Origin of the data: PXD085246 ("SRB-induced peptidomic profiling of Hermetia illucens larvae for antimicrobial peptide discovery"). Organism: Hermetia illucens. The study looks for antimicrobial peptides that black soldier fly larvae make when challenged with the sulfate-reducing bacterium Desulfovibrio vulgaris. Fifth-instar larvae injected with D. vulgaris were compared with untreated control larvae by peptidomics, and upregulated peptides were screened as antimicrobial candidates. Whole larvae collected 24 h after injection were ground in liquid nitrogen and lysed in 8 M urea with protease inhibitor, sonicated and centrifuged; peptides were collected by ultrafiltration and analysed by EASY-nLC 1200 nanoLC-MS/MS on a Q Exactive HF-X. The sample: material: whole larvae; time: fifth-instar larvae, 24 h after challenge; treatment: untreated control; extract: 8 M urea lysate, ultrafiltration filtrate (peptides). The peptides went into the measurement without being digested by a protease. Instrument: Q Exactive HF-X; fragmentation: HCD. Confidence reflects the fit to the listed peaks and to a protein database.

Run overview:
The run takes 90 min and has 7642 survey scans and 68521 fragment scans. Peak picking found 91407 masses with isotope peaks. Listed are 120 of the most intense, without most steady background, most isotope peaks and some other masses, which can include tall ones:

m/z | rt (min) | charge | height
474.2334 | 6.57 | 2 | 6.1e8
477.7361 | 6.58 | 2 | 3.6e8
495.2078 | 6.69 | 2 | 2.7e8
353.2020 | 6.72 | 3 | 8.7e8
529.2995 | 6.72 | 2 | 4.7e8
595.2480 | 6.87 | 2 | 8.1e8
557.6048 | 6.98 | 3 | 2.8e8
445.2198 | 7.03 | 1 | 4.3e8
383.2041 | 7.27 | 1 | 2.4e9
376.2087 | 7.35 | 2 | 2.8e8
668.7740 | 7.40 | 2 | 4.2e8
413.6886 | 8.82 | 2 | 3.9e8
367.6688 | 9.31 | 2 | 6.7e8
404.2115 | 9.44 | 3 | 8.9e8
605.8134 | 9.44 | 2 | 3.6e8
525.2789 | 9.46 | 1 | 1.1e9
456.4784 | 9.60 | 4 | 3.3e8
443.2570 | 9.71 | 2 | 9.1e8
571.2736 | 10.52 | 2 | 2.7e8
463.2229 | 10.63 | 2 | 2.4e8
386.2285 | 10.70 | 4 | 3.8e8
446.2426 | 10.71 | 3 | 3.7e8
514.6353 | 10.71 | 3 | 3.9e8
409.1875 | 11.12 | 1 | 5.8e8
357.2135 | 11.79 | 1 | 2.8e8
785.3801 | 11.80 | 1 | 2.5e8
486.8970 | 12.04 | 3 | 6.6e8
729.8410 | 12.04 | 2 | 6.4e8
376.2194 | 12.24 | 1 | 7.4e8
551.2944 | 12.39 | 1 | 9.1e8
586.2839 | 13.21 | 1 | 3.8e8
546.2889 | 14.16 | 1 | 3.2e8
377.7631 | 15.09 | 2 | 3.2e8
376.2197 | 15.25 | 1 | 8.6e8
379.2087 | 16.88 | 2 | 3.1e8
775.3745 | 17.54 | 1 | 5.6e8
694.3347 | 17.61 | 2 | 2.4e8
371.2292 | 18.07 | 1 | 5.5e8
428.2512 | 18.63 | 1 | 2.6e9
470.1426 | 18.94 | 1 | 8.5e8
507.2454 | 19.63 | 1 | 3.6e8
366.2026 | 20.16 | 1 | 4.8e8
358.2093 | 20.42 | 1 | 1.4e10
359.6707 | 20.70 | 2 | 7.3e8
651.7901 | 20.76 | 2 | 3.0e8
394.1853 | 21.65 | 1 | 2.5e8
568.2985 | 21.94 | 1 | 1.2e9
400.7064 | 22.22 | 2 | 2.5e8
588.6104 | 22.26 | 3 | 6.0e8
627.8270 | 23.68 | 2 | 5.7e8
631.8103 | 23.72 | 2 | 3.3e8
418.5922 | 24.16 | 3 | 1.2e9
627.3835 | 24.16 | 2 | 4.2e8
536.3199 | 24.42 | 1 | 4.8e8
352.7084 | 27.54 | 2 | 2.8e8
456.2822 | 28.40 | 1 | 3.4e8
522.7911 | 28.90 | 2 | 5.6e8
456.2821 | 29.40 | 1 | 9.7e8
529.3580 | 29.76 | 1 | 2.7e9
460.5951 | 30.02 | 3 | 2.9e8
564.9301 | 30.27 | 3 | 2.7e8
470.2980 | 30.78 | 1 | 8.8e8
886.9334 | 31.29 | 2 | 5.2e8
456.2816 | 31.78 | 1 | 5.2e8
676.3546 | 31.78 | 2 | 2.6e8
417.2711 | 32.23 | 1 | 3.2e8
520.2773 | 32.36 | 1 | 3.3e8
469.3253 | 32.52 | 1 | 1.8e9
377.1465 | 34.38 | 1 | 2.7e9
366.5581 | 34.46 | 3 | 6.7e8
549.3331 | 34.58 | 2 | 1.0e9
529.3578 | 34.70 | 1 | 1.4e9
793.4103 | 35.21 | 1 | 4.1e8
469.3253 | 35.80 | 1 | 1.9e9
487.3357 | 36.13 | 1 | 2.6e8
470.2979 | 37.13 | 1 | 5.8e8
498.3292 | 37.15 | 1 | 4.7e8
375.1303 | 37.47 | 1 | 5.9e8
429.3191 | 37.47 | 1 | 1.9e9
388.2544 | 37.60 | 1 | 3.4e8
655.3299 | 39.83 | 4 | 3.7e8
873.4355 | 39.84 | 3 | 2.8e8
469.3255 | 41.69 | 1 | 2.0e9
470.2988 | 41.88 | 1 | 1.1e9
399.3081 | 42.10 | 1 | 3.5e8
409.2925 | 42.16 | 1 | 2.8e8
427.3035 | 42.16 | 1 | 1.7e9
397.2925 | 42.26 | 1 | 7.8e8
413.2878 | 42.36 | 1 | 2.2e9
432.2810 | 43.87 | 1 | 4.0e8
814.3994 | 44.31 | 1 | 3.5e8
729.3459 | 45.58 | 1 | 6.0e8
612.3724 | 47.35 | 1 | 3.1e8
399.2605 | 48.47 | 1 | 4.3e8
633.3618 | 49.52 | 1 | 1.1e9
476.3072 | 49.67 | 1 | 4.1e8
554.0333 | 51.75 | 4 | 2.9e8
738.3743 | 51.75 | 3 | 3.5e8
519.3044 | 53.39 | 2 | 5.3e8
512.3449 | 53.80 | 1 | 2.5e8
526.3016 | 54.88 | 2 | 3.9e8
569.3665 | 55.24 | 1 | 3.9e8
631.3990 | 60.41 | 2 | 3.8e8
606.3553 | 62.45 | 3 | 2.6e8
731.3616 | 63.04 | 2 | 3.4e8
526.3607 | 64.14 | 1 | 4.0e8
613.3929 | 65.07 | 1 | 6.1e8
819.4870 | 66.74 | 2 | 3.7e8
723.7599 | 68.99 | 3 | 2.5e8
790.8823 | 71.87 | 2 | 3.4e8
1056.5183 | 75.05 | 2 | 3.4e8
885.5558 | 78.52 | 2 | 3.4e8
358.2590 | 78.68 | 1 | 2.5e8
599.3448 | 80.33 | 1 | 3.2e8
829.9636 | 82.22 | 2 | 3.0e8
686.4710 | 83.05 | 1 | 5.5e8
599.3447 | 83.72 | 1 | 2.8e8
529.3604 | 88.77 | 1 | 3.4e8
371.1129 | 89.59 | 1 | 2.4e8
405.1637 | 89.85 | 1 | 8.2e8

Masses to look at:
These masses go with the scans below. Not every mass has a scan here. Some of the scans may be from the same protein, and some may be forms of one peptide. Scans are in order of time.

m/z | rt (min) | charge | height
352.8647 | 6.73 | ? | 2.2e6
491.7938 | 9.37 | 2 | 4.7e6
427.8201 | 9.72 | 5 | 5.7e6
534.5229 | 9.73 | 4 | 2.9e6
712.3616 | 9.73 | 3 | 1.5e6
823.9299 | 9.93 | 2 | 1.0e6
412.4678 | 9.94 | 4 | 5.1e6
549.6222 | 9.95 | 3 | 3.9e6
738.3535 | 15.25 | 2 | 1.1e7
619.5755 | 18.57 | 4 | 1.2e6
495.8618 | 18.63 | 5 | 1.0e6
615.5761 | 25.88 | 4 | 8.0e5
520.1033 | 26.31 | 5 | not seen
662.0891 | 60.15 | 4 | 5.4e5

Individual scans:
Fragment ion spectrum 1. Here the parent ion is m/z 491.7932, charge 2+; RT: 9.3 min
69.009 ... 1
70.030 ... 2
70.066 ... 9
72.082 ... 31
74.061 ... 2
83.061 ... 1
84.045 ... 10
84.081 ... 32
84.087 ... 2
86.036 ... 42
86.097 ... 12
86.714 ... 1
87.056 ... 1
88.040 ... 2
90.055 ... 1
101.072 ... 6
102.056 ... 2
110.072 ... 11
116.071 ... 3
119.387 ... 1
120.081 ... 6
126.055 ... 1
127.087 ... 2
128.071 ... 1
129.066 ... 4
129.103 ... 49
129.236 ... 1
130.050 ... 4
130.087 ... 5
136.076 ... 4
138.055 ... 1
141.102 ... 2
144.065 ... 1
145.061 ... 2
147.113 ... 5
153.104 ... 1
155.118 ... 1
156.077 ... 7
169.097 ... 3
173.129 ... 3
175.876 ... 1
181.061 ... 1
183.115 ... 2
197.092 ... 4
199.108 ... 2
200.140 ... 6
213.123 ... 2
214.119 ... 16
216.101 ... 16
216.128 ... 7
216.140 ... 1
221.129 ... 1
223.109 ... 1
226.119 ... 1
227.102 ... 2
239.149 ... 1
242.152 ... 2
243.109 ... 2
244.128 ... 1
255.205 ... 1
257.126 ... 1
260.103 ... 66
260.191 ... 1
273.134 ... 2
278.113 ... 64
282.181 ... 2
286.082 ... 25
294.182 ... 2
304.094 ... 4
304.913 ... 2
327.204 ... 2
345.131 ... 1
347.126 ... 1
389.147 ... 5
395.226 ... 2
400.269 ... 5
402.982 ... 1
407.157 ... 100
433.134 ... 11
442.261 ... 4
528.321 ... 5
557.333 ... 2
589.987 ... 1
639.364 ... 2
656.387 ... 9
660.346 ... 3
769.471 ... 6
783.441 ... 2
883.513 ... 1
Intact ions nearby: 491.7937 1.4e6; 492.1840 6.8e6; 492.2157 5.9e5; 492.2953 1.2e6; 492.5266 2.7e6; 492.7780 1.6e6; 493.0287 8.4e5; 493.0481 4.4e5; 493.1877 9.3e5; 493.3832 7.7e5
What each peak is: 70.066: Imm-P | 72.082: Imm-V | 84.045: Imm-Q-NH3 | 84.081: Imm-K-NH3 | 86.097: Imm-L/I | 87.056: Imm-N | 101.072: Imm-Q | 129.103: y_1-H2O | 130.087: y_1-NH3 | 147.113: y_1 | 197.092: b_2-NH3 | 214.119: b_2 | 327.204: b_3 | 400.269: y_3 | 442.261: y_7²⁺ | 528.321: y_4 | 639.364: y_5-NH3 | 656.387: y_5 | 769.471: y_6 | 883.513: y_7
Candidate: VNIQQPRK, high

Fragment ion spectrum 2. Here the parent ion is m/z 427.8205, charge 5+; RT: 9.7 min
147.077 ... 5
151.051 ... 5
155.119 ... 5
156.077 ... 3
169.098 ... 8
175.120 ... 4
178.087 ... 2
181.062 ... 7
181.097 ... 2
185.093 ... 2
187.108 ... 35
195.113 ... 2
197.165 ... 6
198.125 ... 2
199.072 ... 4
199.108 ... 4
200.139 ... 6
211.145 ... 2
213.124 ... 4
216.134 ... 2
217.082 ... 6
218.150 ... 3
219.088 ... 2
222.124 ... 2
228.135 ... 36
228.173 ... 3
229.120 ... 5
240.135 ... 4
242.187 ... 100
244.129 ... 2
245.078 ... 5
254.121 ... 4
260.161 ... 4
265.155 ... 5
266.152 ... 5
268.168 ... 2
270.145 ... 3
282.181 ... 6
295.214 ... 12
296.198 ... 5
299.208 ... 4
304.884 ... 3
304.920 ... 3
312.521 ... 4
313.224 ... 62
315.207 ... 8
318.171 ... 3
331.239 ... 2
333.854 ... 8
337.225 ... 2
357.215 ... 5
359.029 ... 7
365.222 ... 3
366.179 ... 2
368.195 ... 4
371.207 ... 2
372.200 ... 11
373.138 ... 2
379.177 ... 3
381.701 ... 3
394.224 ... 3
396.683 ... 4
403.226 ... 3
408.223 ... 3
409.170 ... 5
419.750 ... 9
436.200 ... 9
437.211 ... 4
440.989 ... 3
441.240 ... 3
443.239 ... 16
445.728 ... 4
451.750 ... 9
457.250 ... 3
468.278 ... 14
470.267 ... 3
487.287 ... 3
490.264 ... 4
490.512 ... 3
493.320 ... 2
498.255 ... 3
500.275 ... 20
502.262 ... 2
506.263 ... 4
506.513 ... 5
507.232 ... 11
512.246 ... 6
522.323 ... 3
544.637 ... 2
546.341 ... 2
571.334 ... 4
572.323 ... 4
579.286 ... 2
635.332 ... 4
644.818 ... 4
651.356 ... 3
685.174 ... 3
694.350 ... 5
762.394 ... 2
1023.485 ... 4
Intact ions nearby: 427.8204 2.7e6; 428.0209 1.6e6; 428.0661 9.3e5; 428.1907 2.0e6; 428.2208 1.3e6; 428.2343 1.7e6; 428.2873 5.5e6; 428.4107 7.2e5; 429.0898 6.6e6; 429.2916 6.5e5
What each peak is: 175.120: y_1 | 222.124: y_5-CH4SO²⁺ | 254.121: y_5²⁺ | 318.171: y_6²⁺ | 333.854: y_10³⁺ | 372.200: y_4-CH4SO | 379.177: y_3 | 403.226: y_8²⁺ | 419.750: y_9-CH4SO²⁺ | 436.200: y_4 | 443.239: y_9-NH3²⁺ | 451.750: y_9²⁺ | 468.278: y_10-CH4SO²⁺ | 500.275: y_10²⁺ | 507.232: y_5 | 571.334: y_6-CH4SO | 635.332: y_6
Candidate: [Acetyl]-ADEQEKKAGHPPAVKAGGM[Oxidation]R, fairly high

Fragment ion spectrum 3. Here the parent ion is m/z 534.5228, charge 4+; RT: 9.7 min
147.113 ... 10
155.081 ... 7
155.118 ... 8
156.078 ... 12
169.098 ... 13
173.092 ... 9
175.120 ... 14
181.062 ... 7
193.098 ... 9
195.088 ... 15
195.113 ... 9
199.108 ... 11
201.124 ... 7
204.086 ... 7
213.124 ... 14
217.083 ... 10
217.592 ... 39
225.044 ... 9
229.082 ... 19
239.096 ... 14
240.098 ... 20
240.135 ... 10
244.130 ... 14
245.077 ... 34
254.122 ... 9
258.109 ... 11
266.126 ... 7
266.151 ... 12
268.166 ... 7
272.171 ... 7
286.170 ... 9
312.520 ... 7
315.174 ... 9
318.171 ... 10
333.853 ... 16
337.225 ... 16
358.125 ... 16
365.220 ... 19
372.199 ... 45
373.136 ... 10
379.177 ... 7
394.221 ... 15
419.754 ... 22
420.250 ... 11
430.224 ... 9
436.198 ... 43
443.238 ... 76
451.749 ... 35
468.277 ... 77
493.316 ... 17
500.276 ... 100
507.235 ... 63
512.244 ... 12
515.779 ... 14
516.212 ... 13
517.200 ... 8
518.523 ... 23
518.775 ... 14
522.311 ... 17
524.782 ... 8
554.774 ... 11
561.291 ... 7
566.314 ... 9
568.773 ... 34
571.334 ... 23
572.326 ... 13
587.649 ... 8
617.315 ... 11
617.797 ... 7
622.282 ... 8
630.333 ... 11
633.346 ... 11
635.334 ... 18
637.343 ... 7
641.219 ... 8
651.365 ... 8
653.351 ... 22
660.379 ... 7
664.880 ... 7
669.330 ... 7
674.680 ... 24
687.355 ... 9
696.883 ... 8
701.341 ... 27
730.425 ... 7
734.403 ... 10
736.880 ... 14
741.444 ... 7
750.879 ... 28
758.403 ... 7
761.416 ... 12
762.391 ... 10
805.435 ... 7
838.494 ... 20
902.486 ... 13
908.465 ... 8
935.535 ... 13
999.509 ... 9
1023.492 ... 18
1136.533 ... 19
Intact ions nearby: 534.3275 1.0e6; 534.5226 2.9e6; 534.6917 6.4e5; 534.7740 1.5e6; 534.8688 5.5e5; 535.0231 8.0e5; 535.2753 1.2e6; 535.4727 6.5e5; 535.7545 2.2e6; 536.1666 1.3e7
Same neutral mass as scan 2, in a different charge state and at about the same time. The peaks in common include that scan's y_4, y_5, y_5²⁺, y_6, y_6²⁺, y_9²⁺, y_10²⁺ and y_10³⁺.
What each peak is: 175.120: y_1 | 229.082: b_2 | 254.122: y_5²⁺ | 266.126: int. AGH | 266.151: int. PPA | 268.166: int. PAV | 286.170: y_6-CH4SO²⁺ | 318.171: y_6²⁺ | 333.853: y_10³⁺ | 358.125: b_3 | 365.220: int. PPAV | 372.199: y_4-CH4SO | 373.136: int. DEQ | 379.177: y_3 | 394.221: int. KAGH | 436.198: y_4 | 443.238: y_9-NH3²⁺ | 451.749: y_9²⁺ | 468.277: y_10-CH4SO²⁺ | 493.316: int. PPAVK | 500.276: y_10²⁺ | 507.235: y_5 | 518.523: prec-CH4SO⁴⁺ | 518.775: prec-CH4SO⁴⁺ iso1 | 568.773: b_10²⁺ | 571.334: y_6-CH4SO | 635.334: y_6 | 664.880: y_14-CH4SO²⁺ | 674.680: y_19³⁺ | 696.883: y_14²⁺ | 701.341: b_13²⁺ | 734.403: y_7 | 741.444: y_8-CH4SO | 750.879: b_14²⁺ | 805.435: y_8 | 838.494: y_9-CH4SO | 902.486: y_9 | 1136.533: b_10
Candidate: [Acetyl]-ADEQEKKAGHPPAVKAGGM[Oxidation]R, high

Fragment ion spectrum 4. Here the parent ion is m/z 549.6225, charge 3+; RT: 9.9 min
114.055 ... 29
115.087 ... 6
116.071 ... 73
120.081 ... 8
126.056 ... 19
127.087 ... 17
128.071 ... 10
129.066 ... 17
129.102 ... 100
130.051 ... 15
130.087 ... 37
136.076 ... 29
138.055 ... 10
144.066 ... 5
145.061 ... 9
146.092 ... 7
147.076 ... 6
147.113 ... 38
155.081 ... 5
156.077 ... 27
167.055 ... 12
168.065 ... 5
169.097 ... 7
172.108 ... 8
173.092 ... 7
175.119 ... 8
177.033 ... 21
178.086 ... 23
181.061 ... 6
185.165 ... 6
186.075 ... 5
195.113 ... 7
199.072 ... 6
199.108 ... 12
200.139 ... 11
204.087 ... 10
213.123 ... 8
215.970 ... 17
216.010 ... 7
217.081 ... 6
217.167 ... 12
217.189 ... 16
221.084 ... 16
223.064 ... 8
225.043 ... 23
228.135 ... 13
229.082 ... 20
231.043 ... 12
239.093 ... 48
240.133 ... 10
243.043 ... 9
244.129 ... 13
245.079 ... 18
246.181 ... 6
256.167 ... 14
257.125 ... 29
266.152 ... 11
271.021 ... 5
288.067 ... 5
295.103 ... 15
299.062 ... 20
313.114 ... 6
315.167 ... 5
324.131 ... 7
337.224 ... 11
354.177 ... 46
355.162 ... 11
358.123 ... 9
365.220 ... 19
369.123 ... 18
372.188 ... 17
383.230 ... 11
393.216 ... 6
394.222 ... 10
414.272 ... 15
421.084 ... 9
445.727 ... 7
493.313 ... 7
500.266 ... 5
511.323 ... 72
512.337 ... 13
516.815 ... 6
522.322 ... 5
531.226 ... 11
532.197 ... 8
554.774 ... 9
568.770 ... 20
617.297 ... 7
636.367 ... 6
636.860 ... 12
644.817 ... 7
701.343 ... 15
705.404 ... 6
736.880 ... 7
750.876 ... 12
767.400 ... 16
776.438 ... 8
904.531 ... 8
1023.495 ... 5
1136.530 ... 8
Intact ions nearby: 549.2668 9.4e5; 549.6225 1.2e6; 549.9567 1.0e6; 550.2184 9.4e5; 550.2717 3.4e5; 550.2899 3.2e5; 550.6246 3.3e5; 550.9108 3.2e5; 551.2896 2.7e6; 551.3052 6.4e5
Compared with scan 3, the neutral mass is about 488.22 Da lighter. The peaks in common include that scan's b_2, b_3, b_10, b_10²⁺, b_13²⁺ and b_14²⁺. Shifted by that mass, divided by the ion's charge: that scan's y_6 to 147.113 (y_1 here), y_7 to 246.181 (y_2 here), y_9 to 414.272 (y_4 here), y_10²⁺ to 256.167 (y_5²⁺ here).
What each peak is: 114.055: b_1 | 129.102: y_1-H2O | 130.087: y_1-NH3 | 147.113: y_1 | 229.082: b_2 | 246.181: y_2 | 256.167: y_5²⁺ | 266.152: int. PPA | 358.123: b_3 | 365.220: int. PPAV | 394.222: int. KAGH | 414.272: y_4 | 511.323: y_5 | 516.815: y_10²⁺ | 568.770: b_10²⁺ | 617.297: b_11²⁺ | 636.367: y_12-H2O²⁺ | 636.860: y_12-NH3²⁺ | 701.343: b_13²⁺ | 705.404: y_7 | 750.876: b_14²⁺ | 767.400: y_14²⁺ | 776.438: y_8 | 904.531: y_9 | 1136.530: b_10
Candidate: [Acetyl]-ADEQEKKAGHPPAVK, high

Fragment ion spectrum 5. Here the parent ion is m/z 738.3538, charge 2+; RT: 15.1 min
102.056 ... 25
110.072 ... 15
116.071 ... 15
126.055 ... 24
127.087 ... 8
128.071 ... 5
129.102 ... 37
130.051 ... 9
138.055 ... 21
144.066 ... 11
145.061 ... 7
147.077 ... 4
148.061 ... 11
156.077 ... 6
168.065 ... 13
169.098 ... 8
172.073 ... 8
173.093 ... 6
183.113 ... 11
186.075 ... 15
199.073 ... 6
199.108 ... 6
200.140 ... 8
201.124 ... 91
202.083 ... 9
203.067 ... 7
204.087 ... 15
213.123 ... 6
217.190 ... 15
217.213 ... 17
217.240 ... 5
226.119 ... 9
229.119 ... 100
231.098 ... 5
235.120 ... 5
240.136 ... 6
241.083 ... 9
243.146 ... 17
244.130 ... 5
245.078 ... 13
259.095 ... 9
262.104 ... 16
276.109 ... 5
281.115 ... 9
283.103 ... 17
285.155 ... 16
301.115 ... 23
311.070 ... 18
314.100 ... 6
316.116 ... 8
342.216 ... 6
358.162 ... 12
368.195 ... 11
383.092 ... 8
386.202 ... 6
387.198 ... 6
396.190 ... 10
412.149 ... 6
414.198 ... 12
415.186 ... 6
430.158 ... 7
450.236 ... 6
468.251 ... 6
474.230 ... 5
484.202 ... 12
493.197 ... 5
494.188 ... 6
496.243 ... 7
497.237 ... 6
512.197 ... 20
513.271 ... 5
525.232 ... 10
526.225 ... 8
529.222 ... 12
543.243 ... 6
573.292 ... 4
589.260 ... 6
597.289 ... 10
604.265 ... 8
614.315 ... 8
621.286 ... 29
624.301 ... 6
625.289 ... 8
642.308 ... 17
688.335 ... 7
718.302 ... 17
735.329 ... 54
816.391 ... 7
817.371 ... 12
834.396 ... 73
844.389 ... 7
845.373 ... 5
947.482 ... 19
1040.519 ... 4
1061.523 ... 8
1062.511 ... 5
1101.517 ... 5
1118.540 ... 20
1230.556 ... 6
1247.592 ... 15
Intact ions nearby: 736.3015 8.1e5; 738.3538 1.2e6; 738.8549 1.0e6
What each peak is: 102.056: Imm-E | 130.051: y_1-H2O | 145.061: int. GS | 148.061: y_1 | 172.073: int. GN | 201.124: a_2 | 202.083: int. SN | 229.119: b_2 | 231.098: int. EE-CO | 241.083: int. EE-H2O | 243.146: int. NK | 245.078: y_2-NH3 | 259.095: int. EE | 262.104: y_2 | 283.103: int. EGN-H2O | 285.155: int. GNI | 301.115: int. EGN | 316.116: int. EEG | 342.216: int. VNK | 358.162: b_3 | 387.198: int. NKGS | 414.198: int. EGNI | 415.186: b_4 | 430.158: int. EEGN | 512.197: b_5-NH3 | 529.222: b_5 | 604.265: y_6-NH3 | 614.315: a_6 | 621.286: y_6 | 624.301: y_12²⁺ | 625.289: b_6-NH3 | 642.308: b_6 | 718.302: y_7-NH3 | 735.329: y_7 | 816.391: y_8-H2O | 817.371: y_8-NH3 | 834.396: y_8 | 947.482: y_9 | 1061.523: y_10 | 1101.517: y_11-NH3 | 1118.540: y_11 | 1230.556: y_12-NH3 | 1247.592: y_12
Candidate: VEEGNIVNKGSSNE, high

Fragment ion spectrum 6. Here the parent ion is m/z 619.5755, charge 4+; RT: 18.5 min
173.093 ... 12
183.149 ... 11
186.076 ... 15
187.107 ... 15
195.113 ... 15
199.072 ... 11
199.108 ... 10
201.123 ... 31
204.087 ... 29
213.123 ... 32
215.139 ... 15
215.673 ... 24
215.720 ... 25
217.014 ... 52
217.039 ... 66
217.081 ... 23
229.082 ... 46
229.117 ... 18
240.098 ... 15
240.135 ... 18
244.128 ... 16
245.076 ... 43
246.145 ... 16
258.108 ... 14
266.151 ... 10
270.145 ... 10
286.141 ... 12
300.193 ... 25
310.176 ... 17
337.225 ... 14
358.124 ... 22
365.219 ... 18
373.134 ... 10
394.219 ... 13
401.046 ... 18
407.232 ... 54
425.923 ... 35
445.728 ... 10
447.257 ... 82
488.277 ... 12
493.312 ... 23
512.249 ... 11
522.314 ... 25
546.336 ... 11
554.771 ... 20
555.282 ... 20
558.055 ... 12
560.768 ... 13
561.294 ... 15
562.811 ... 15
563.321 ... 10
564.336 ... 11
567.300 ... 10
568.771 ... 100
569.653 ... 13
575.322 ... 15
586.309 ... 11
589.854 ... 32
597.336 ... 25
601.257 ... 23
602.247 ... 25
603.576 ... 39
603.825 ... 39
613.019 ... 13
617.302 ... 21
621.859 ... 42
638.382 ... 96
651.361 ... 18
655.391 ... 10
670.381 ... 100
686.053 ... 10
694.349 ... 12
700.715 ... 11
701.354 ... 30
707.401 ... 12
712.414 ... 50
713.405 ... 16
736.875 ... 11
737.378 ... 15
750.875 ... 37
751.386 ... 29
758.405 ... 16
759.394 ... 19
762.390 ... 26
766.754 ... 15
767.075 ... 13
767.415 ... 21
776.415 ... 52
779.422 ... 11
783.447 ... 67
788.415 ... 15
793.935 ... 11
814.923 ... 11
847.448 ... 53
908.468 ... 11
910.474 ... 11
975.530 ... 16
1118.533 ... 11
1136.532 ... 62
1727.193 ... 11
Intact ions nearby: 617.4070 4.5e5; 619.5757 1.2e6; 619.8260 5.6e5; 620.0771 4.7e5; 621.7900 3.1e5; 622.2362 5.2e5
Compared with scan 2, this peptide measures about 340.21 Da heavier. Moved by the same mass, divided by the ion's charge: that scan's y_4 to 776.415 (y_7 here), y_5 to 847.448 (y_8 here), y_6 to 975.530 (y_9 here), y_6²⁺ to 488.277 (y_9²⁺ here), y_9²⁺ to 621.859 (y_12²⁺ here).
What each peak is: 229.082: b_2 | 229.117: y_2-NH3 | 246.145: y_2 | 266.151: int. PPA | 358.124: b_3 | 365.219: int. PPAV | 373.134: int. DEQ | 394.219: int. KAGH | 447.257: y_13³⁺ | 488.277: y_9²⁺ | 493.312: int. PPAVK | 567.300: b_16³⁺ | 568.771: b_10²⁺ | 586.309: b_17³⁺ | 589.854: y_12-CH4SO²⁺ | 603.576: prec-CH4SO⁴⁺ | 603.825: prec-CH4SO⁴⁺ iso1 | 617.302: b_11²⁺ | 621.859: y_12²⁺ | 638.382: y_13-CH4SO²⁺ | 655.391: y_6-CH4SO | 670.381: y_13²⁺ | 701.354: b_13²⁺ | 712.414: y_7-CH4SO | 750.875: b_14²⁺ | 759.394: y_7-NH3 | 767.415: y_15²⁺ | 776.415: y_7 | 783.447: y_8-CH4SO | 814.923: b_15²⁺ | 847.448: y_8 | 975.530: y_9 | 1118.533: b_10-H2O | 1136.532: b_10
Candidate: [Acetyl]-ADEQEKKAGHPPAVKAGGM[Oxidation]RIVQ, high

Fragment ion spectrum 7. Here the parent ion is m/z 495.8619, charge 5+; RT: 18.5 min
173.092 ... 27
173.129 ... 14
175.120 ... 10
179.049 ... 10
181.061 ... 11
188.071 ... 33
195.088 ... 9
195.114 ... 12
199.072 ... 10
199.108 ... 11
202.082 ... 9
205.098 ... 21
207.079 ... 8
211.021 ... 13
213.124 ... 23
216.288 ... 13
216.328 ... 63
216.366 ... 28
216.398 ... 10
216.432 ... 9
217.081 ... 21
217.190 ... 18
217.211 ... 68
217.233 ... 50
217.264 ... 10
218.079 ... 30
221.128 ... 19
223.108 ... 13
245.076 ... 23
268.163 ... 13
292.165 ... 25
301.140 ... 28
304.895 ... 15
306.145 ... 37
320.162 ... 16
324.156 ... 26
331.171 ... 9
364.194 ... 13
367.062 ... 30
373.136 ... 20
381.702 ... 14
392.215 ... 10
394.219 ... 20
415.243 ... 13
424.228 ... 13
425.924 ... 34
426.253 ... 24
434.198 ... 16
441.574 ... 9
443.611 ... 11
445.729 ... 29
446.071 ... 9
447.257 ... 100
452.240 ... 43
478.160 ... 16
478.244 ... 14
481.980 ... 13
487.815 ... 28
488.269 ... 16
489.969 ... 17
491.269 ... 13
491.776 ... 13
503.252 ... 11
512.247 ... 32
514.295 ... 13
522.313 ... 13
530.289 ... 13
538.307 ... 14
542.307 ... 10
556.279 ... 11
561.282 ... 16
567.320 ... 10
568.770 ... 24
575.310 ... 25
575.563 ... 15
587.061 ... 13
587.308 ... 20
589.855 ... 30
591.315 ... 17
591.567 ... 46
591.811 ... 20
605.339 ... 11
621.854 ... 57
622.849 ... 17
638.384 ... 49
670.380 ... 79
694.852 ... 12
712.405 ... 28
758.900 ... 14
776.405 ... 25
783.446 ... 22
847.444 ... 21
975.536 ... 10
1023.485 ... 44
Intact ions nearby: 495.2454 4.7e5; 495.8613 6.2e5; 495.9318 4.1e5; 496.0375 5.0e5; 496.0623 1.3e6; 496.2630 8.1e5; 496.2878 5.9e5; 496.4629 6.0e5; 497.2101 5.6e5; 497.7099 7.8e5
The same neutral mass as scan 6, in a different charge state and at about the same time. Recurring here: that scan's b_10²⁺, y_7, y_8, y_9, y_9²⁺, y_12²⁺, y_13²⁺ and y_13³⁺.
What each peak is: 424.228: y_8²⁺ | 447.257: y_13³⁺ | 488.269: y_9²⁺ | 568.770: b_10²⁺ | 589.855: y_12-CH4SO²⁺ | 621.854: y_12²⁺ | 638.384: y_13-CH4SO²⁺ | 670.380: y_13²⁺ | 712.405: y_7-CH4SO | 758.900: y_15-NH3²⁺ | 776.405: y_7 | 783.446: y_8-CH4SO | 847.444: y_8 | 975.536: y_9
Candidate: [Acetyl]-ADEQEKKAGHPPAVKAGGM[Oxidation]RIVQ, low

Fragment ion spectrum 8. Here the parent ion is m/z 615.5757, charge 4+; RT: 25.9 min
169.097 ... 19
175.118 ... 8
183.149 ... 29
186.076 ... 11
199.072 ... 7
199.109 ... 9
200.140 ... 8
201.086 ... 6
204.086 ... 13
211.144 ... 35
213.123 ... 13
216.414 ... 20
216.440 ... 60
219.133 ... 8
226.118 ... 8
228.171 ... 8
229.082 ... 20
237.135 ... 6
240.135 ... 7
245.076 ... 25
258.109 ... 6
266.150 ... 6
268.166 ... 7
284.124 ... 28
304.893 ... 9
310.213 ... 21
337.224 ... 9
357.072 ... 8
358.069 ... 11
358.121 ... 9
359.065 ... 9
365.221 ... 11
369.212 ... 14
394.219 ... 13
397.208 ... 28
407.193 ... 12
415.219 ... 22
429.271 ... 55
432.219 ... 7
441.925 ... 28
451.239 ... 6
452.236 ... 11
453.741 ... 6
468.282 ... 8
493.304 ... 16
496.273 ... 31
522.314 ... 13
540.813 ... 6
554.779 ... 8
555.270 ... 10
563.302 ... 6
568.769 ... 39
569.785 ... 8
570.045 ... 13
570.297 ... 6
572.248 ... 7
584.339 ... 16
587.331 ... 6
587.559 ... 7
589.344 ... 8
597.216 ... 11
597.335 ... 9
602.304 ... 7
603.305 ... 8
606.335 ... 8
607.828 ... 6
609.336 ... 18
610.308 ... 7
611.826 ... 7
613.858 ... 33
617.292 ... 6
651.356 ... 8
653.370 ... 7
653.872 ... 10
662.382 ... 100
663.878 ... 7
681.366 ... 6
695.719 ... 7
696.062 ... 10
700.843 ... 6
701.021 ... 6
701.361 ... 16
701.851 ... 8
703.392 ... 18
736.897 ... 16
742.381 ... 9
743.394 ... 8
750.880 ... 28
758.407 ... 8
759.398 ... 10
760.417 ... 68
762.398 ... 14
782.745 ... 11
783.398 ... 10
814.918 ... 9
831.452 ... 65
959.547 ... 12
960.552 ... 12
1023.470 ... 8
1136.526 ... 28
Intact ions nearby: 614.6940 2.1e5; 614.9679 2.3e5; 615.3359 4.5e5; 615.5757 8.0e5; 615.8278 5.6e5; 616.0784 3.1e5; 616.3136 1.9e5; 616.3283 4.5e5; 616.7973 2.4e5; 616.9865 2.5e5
Against scan 6, this peptide measures about 16.00 Da lighter. Shared peaks include that scan's b_2, b_3, b_10, b_10²⁺, b_11²⁺, b_14²⁺ and b_15²⁺. Moved by the same mass, divided by the ion's charge: scan 6's y_7 to 760.417, y_8 to 831.452, y_9 to 959.547, y_12²⁺ to 613.858, y_13²⁺ to 662.382.
What each peak is: 201.086: a_2 | 229.082: b_2 | 266.150: int. PPA | 268.166: int. PAV | 358.121: b_3 | 365.221: int. PPAV | 394.219: int. KAGH | 441.925: y_13³⁺ | 568.769: b_10²⁺ | 597.216: b_5-H2O | 613.858: y_12²⁺ | 617.292: b_11²⁺ | 653.872: y_13-NH3²⁺ | 662.382: y_13²⁺ | 701.021: b_20³⁺ | 703.392: y_6 | 743.394: y_7-NH3 | 750.880: b_14²⁺ | 760.417: y_7 | 782.745: y_22³⁺ | 814.918: b_15²⁺ | 831.452: y_8 | 959.547: y_9 | 960.552: y_9 iso1 | 1136.526: b_10
Candidate: [Acetyl]-ADEQEKKAGHPPAVKAGGMRIVQ, fairly high

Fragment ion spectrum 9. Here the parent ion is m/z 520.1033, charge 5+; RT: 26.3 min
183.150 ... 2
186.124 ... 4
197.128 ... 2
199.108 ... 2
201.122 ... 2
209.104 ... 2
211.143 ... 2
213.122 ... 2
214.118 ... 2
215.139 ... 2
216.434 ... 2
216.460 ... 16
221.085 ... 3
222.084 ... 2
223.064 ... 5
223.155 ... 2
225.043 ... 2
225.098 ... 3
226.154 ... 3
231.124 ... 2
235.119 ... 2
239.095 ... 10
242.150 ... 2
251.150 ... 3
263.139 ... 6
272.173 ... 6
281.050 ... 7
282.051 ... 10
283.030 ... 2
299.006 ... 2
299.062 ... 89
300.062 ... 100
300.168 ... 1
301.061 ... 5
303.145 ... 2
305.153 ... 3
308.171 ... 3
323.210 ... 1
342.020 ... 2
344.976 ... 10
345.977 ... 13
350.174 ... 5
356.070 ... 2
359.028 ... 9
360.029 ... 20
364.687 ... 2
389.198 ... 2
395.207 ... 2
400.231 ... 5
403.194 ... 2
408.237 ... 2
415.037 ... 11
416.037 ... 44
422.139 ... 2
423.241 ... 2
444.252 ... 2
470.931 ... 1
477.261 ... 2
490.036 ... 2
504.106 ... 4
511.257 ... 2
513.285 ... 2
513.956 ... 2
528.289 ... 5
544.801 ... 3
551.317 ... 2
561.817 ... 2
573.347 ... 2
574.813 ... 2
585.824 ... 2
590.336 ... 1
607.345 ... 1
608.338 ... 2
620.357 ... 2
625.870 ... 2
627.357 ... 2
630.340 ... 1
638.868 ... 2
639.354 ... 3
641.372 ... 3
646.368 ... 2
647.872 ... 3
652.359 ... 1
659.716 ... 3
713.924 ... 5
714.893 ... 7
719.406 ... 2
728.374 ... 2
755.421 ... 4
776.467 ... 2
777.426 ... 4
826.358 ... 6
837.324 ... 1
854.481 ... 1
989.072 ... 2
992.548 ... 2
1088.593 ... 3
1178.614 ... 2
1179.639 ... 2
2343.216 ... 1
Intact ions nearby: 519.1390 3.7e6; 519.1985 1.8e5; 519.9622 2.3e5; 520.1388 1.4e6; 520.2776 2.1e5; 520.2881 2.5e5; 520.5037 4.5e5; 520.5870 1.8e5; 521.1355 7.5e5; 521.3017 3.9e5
What each peak is: 272.173: y_2 | 308.171: b_3 | 395.207: b_4 | 400.231: y_3 | 423.241: b_12³⁺ | 511.257: y_4-NH3 | 528.289: y_4 | 544.801: y_9²⁺ | 585.824: b_11²⁺ | 620.357: b_6 | 627.357: y_16³⁺ | 641.372: y_5 | 659.716: y_17³⁺ | 713.924: y_12²⁺ | 755.421: y_6 | 854.481: y_7 | 989.072: y_17²⁺ | 1088.593: y_9
Candidate: VAHSPKPPKEVPIKPHVNIQQPR, fairly high

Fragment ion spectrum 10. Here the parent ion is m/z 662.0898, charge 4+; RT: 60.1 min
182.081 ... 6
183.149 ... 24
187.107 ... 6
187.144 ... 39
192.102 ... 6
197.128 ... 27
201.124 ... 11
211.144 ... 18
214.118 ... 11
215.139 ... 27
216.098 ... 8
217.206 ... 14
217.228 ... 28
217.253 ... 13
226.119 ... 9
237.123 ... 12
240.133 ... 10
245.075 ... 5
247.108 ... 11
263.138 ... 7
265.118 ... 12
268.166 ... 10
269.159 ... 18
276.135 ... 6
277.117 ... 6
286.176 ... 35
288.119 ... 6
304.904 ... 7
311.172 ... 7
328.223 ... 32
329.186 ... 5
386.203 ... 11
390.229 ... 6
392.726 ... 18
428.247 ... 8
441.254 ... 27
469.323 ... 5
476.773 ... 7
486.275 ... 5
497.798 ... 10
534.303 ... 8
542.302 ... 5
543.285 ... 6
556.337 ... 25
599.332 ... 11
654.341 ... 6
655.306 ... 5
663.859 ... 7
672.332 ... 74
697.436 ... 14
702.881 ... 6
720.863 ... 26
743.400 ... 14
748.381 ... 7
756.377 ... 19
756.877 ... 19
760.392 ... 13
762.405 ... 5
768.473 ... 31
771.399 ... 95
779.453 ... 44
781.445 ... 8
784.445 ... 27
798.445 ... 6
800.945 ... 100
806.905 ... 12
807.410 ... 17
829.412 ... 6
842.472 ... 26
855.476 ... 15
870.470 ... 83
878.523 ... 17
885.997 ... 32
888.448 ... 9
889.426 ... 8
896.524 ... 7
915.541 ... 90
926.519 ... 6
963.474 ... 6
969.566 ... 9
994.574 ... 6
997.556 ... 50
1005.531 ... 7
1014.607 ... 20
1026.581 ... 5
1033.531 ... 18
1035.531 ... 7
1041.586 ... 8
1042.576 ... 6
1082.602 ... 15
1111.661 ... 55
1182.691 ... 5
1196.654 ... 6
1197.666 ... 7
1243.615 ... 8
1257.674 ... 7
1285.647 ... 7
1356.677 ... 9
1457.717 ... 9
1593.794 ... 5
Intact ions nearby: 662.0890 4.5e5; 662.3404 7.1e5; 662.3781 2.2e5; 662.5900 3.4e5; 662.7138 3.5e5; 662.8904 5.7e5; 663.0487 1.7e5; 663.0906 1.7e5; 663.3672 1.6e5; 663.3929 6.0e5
What each peak is: 263.138: b_5-H2O²⁺ | 269.159: y_2 | 288.119: int. TAD | 386.203: b_7²⁺ | 390.229: y_7²⁺ | 543.285: b_5 | 654.341: y_12-H2O²⁺ | 655.306: b_6-NH3 | 672.332: b_6 | 720.863: y_13²⁺ | 743.400: a_7 | 756.377: y_14²⁺ | 756.877: y_14²⁺ iso1 | 771.399: b_7 | 779.453: y_7 | 806.905: y_15²⁺ | 807.410: y_15²⁺ iso1 | 842.472: a_8 | 870.470: b_8 | 878.523: y_8 | 888.448: y_16²⁺ | 1005.531: a_9 | 1033.531: b_9 | 1082.602: y_10 | 1196.654: y_11 | 1197.666: y_11 iso1
Candidate: DGRTIEVVYTADENGFVPRGTVIH, high

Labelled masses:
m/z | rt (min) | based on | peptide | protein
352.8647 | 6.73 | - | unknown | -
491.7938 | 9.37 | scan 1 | VNIQQPRK | Death-associated protein 1 (A0A7R8UYH0)
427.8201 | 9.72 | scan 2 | [Acetyl]-ADEQEKKAGHPPAVKAGGM[Oxidation]R | Death-associated protein 1 (A0A7R8UYH0)
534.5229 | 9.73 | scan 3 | [Acetyl]-ADEQEKKAGHPPAVKAGGM[Oxidation]R | Death-associated protein 1 (A0A7R8UYH0)
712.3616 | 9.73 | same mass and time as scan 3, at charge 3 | [Acetyl]-ADEQEKKAGHPPAVKAGGM[Oxidation]R | Death-associated protein 1 (A0A7R8UYH0)
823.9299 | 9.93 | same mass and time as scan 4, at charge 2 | [Acetyl]-ADEQEKKAGHPPAVK | Death-associated protein 1 (A0A7R8UYH0)
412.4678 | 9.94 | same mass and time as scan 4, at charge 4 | [Acetyl]-ADEQEKKAGHPPAVK | Death-associated protein 1 (A0A7R8UYH0)
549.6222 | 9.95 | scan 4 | [Acetyl]-ADEQEKKAGHPPAVK | Death-associated protein 1 (A0A7R8UYH0)
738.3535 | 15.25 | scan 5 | VEEGNIVNKGSSNE | Uncharacterized protein (A0A7R8YNW2)
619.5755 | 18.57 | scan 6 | [Acetyl]-ADEQEKKAGHPPAVKAGGM[Oxidation]RIVQ | Death-associated protein 1 (A0A7R8UYH0)
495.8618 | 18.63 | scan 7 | [Acetyl]-ADEQEKKAGHPPAVKAGGM[Oxidation]RIVQ (uncertain) | Death-associated protein 1 (A0A7R8UYH0), if the peptide is right
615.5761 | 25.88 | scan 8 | [Acetyl]-ADEQEKKAGHPPAVKAGGMRIVQ | Death-associated protein 1 (A0A7R8UYH0)
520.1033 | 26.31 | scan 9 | VAHSPKPPKEVPIKPHVNIQQPR | Death-associated protein 1 (A0A7R8UYH0)
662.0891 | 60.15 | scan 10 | DGRTIEVVYTADENGFVPRGTVIH | Uncharacterized protein (A0A7R8YNW2)

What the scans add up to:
- Scans 1, 2, 3, 4, 6, 8 and 9: 5 peptides of Death-associated protein 1 (HERILL_LOCUS11902, A0A7R8UYH0). These scans cover residues 2-24 and 74-97 of its 97 residues. Scan 7 may belong here too.
- Scans 5 and 10: 2 peptides of Uncharacterized protein (HERILL_LOCUS135, A0A7R8YNW2). These scans cover residues 52-65 and 79-102 of its 102 residues.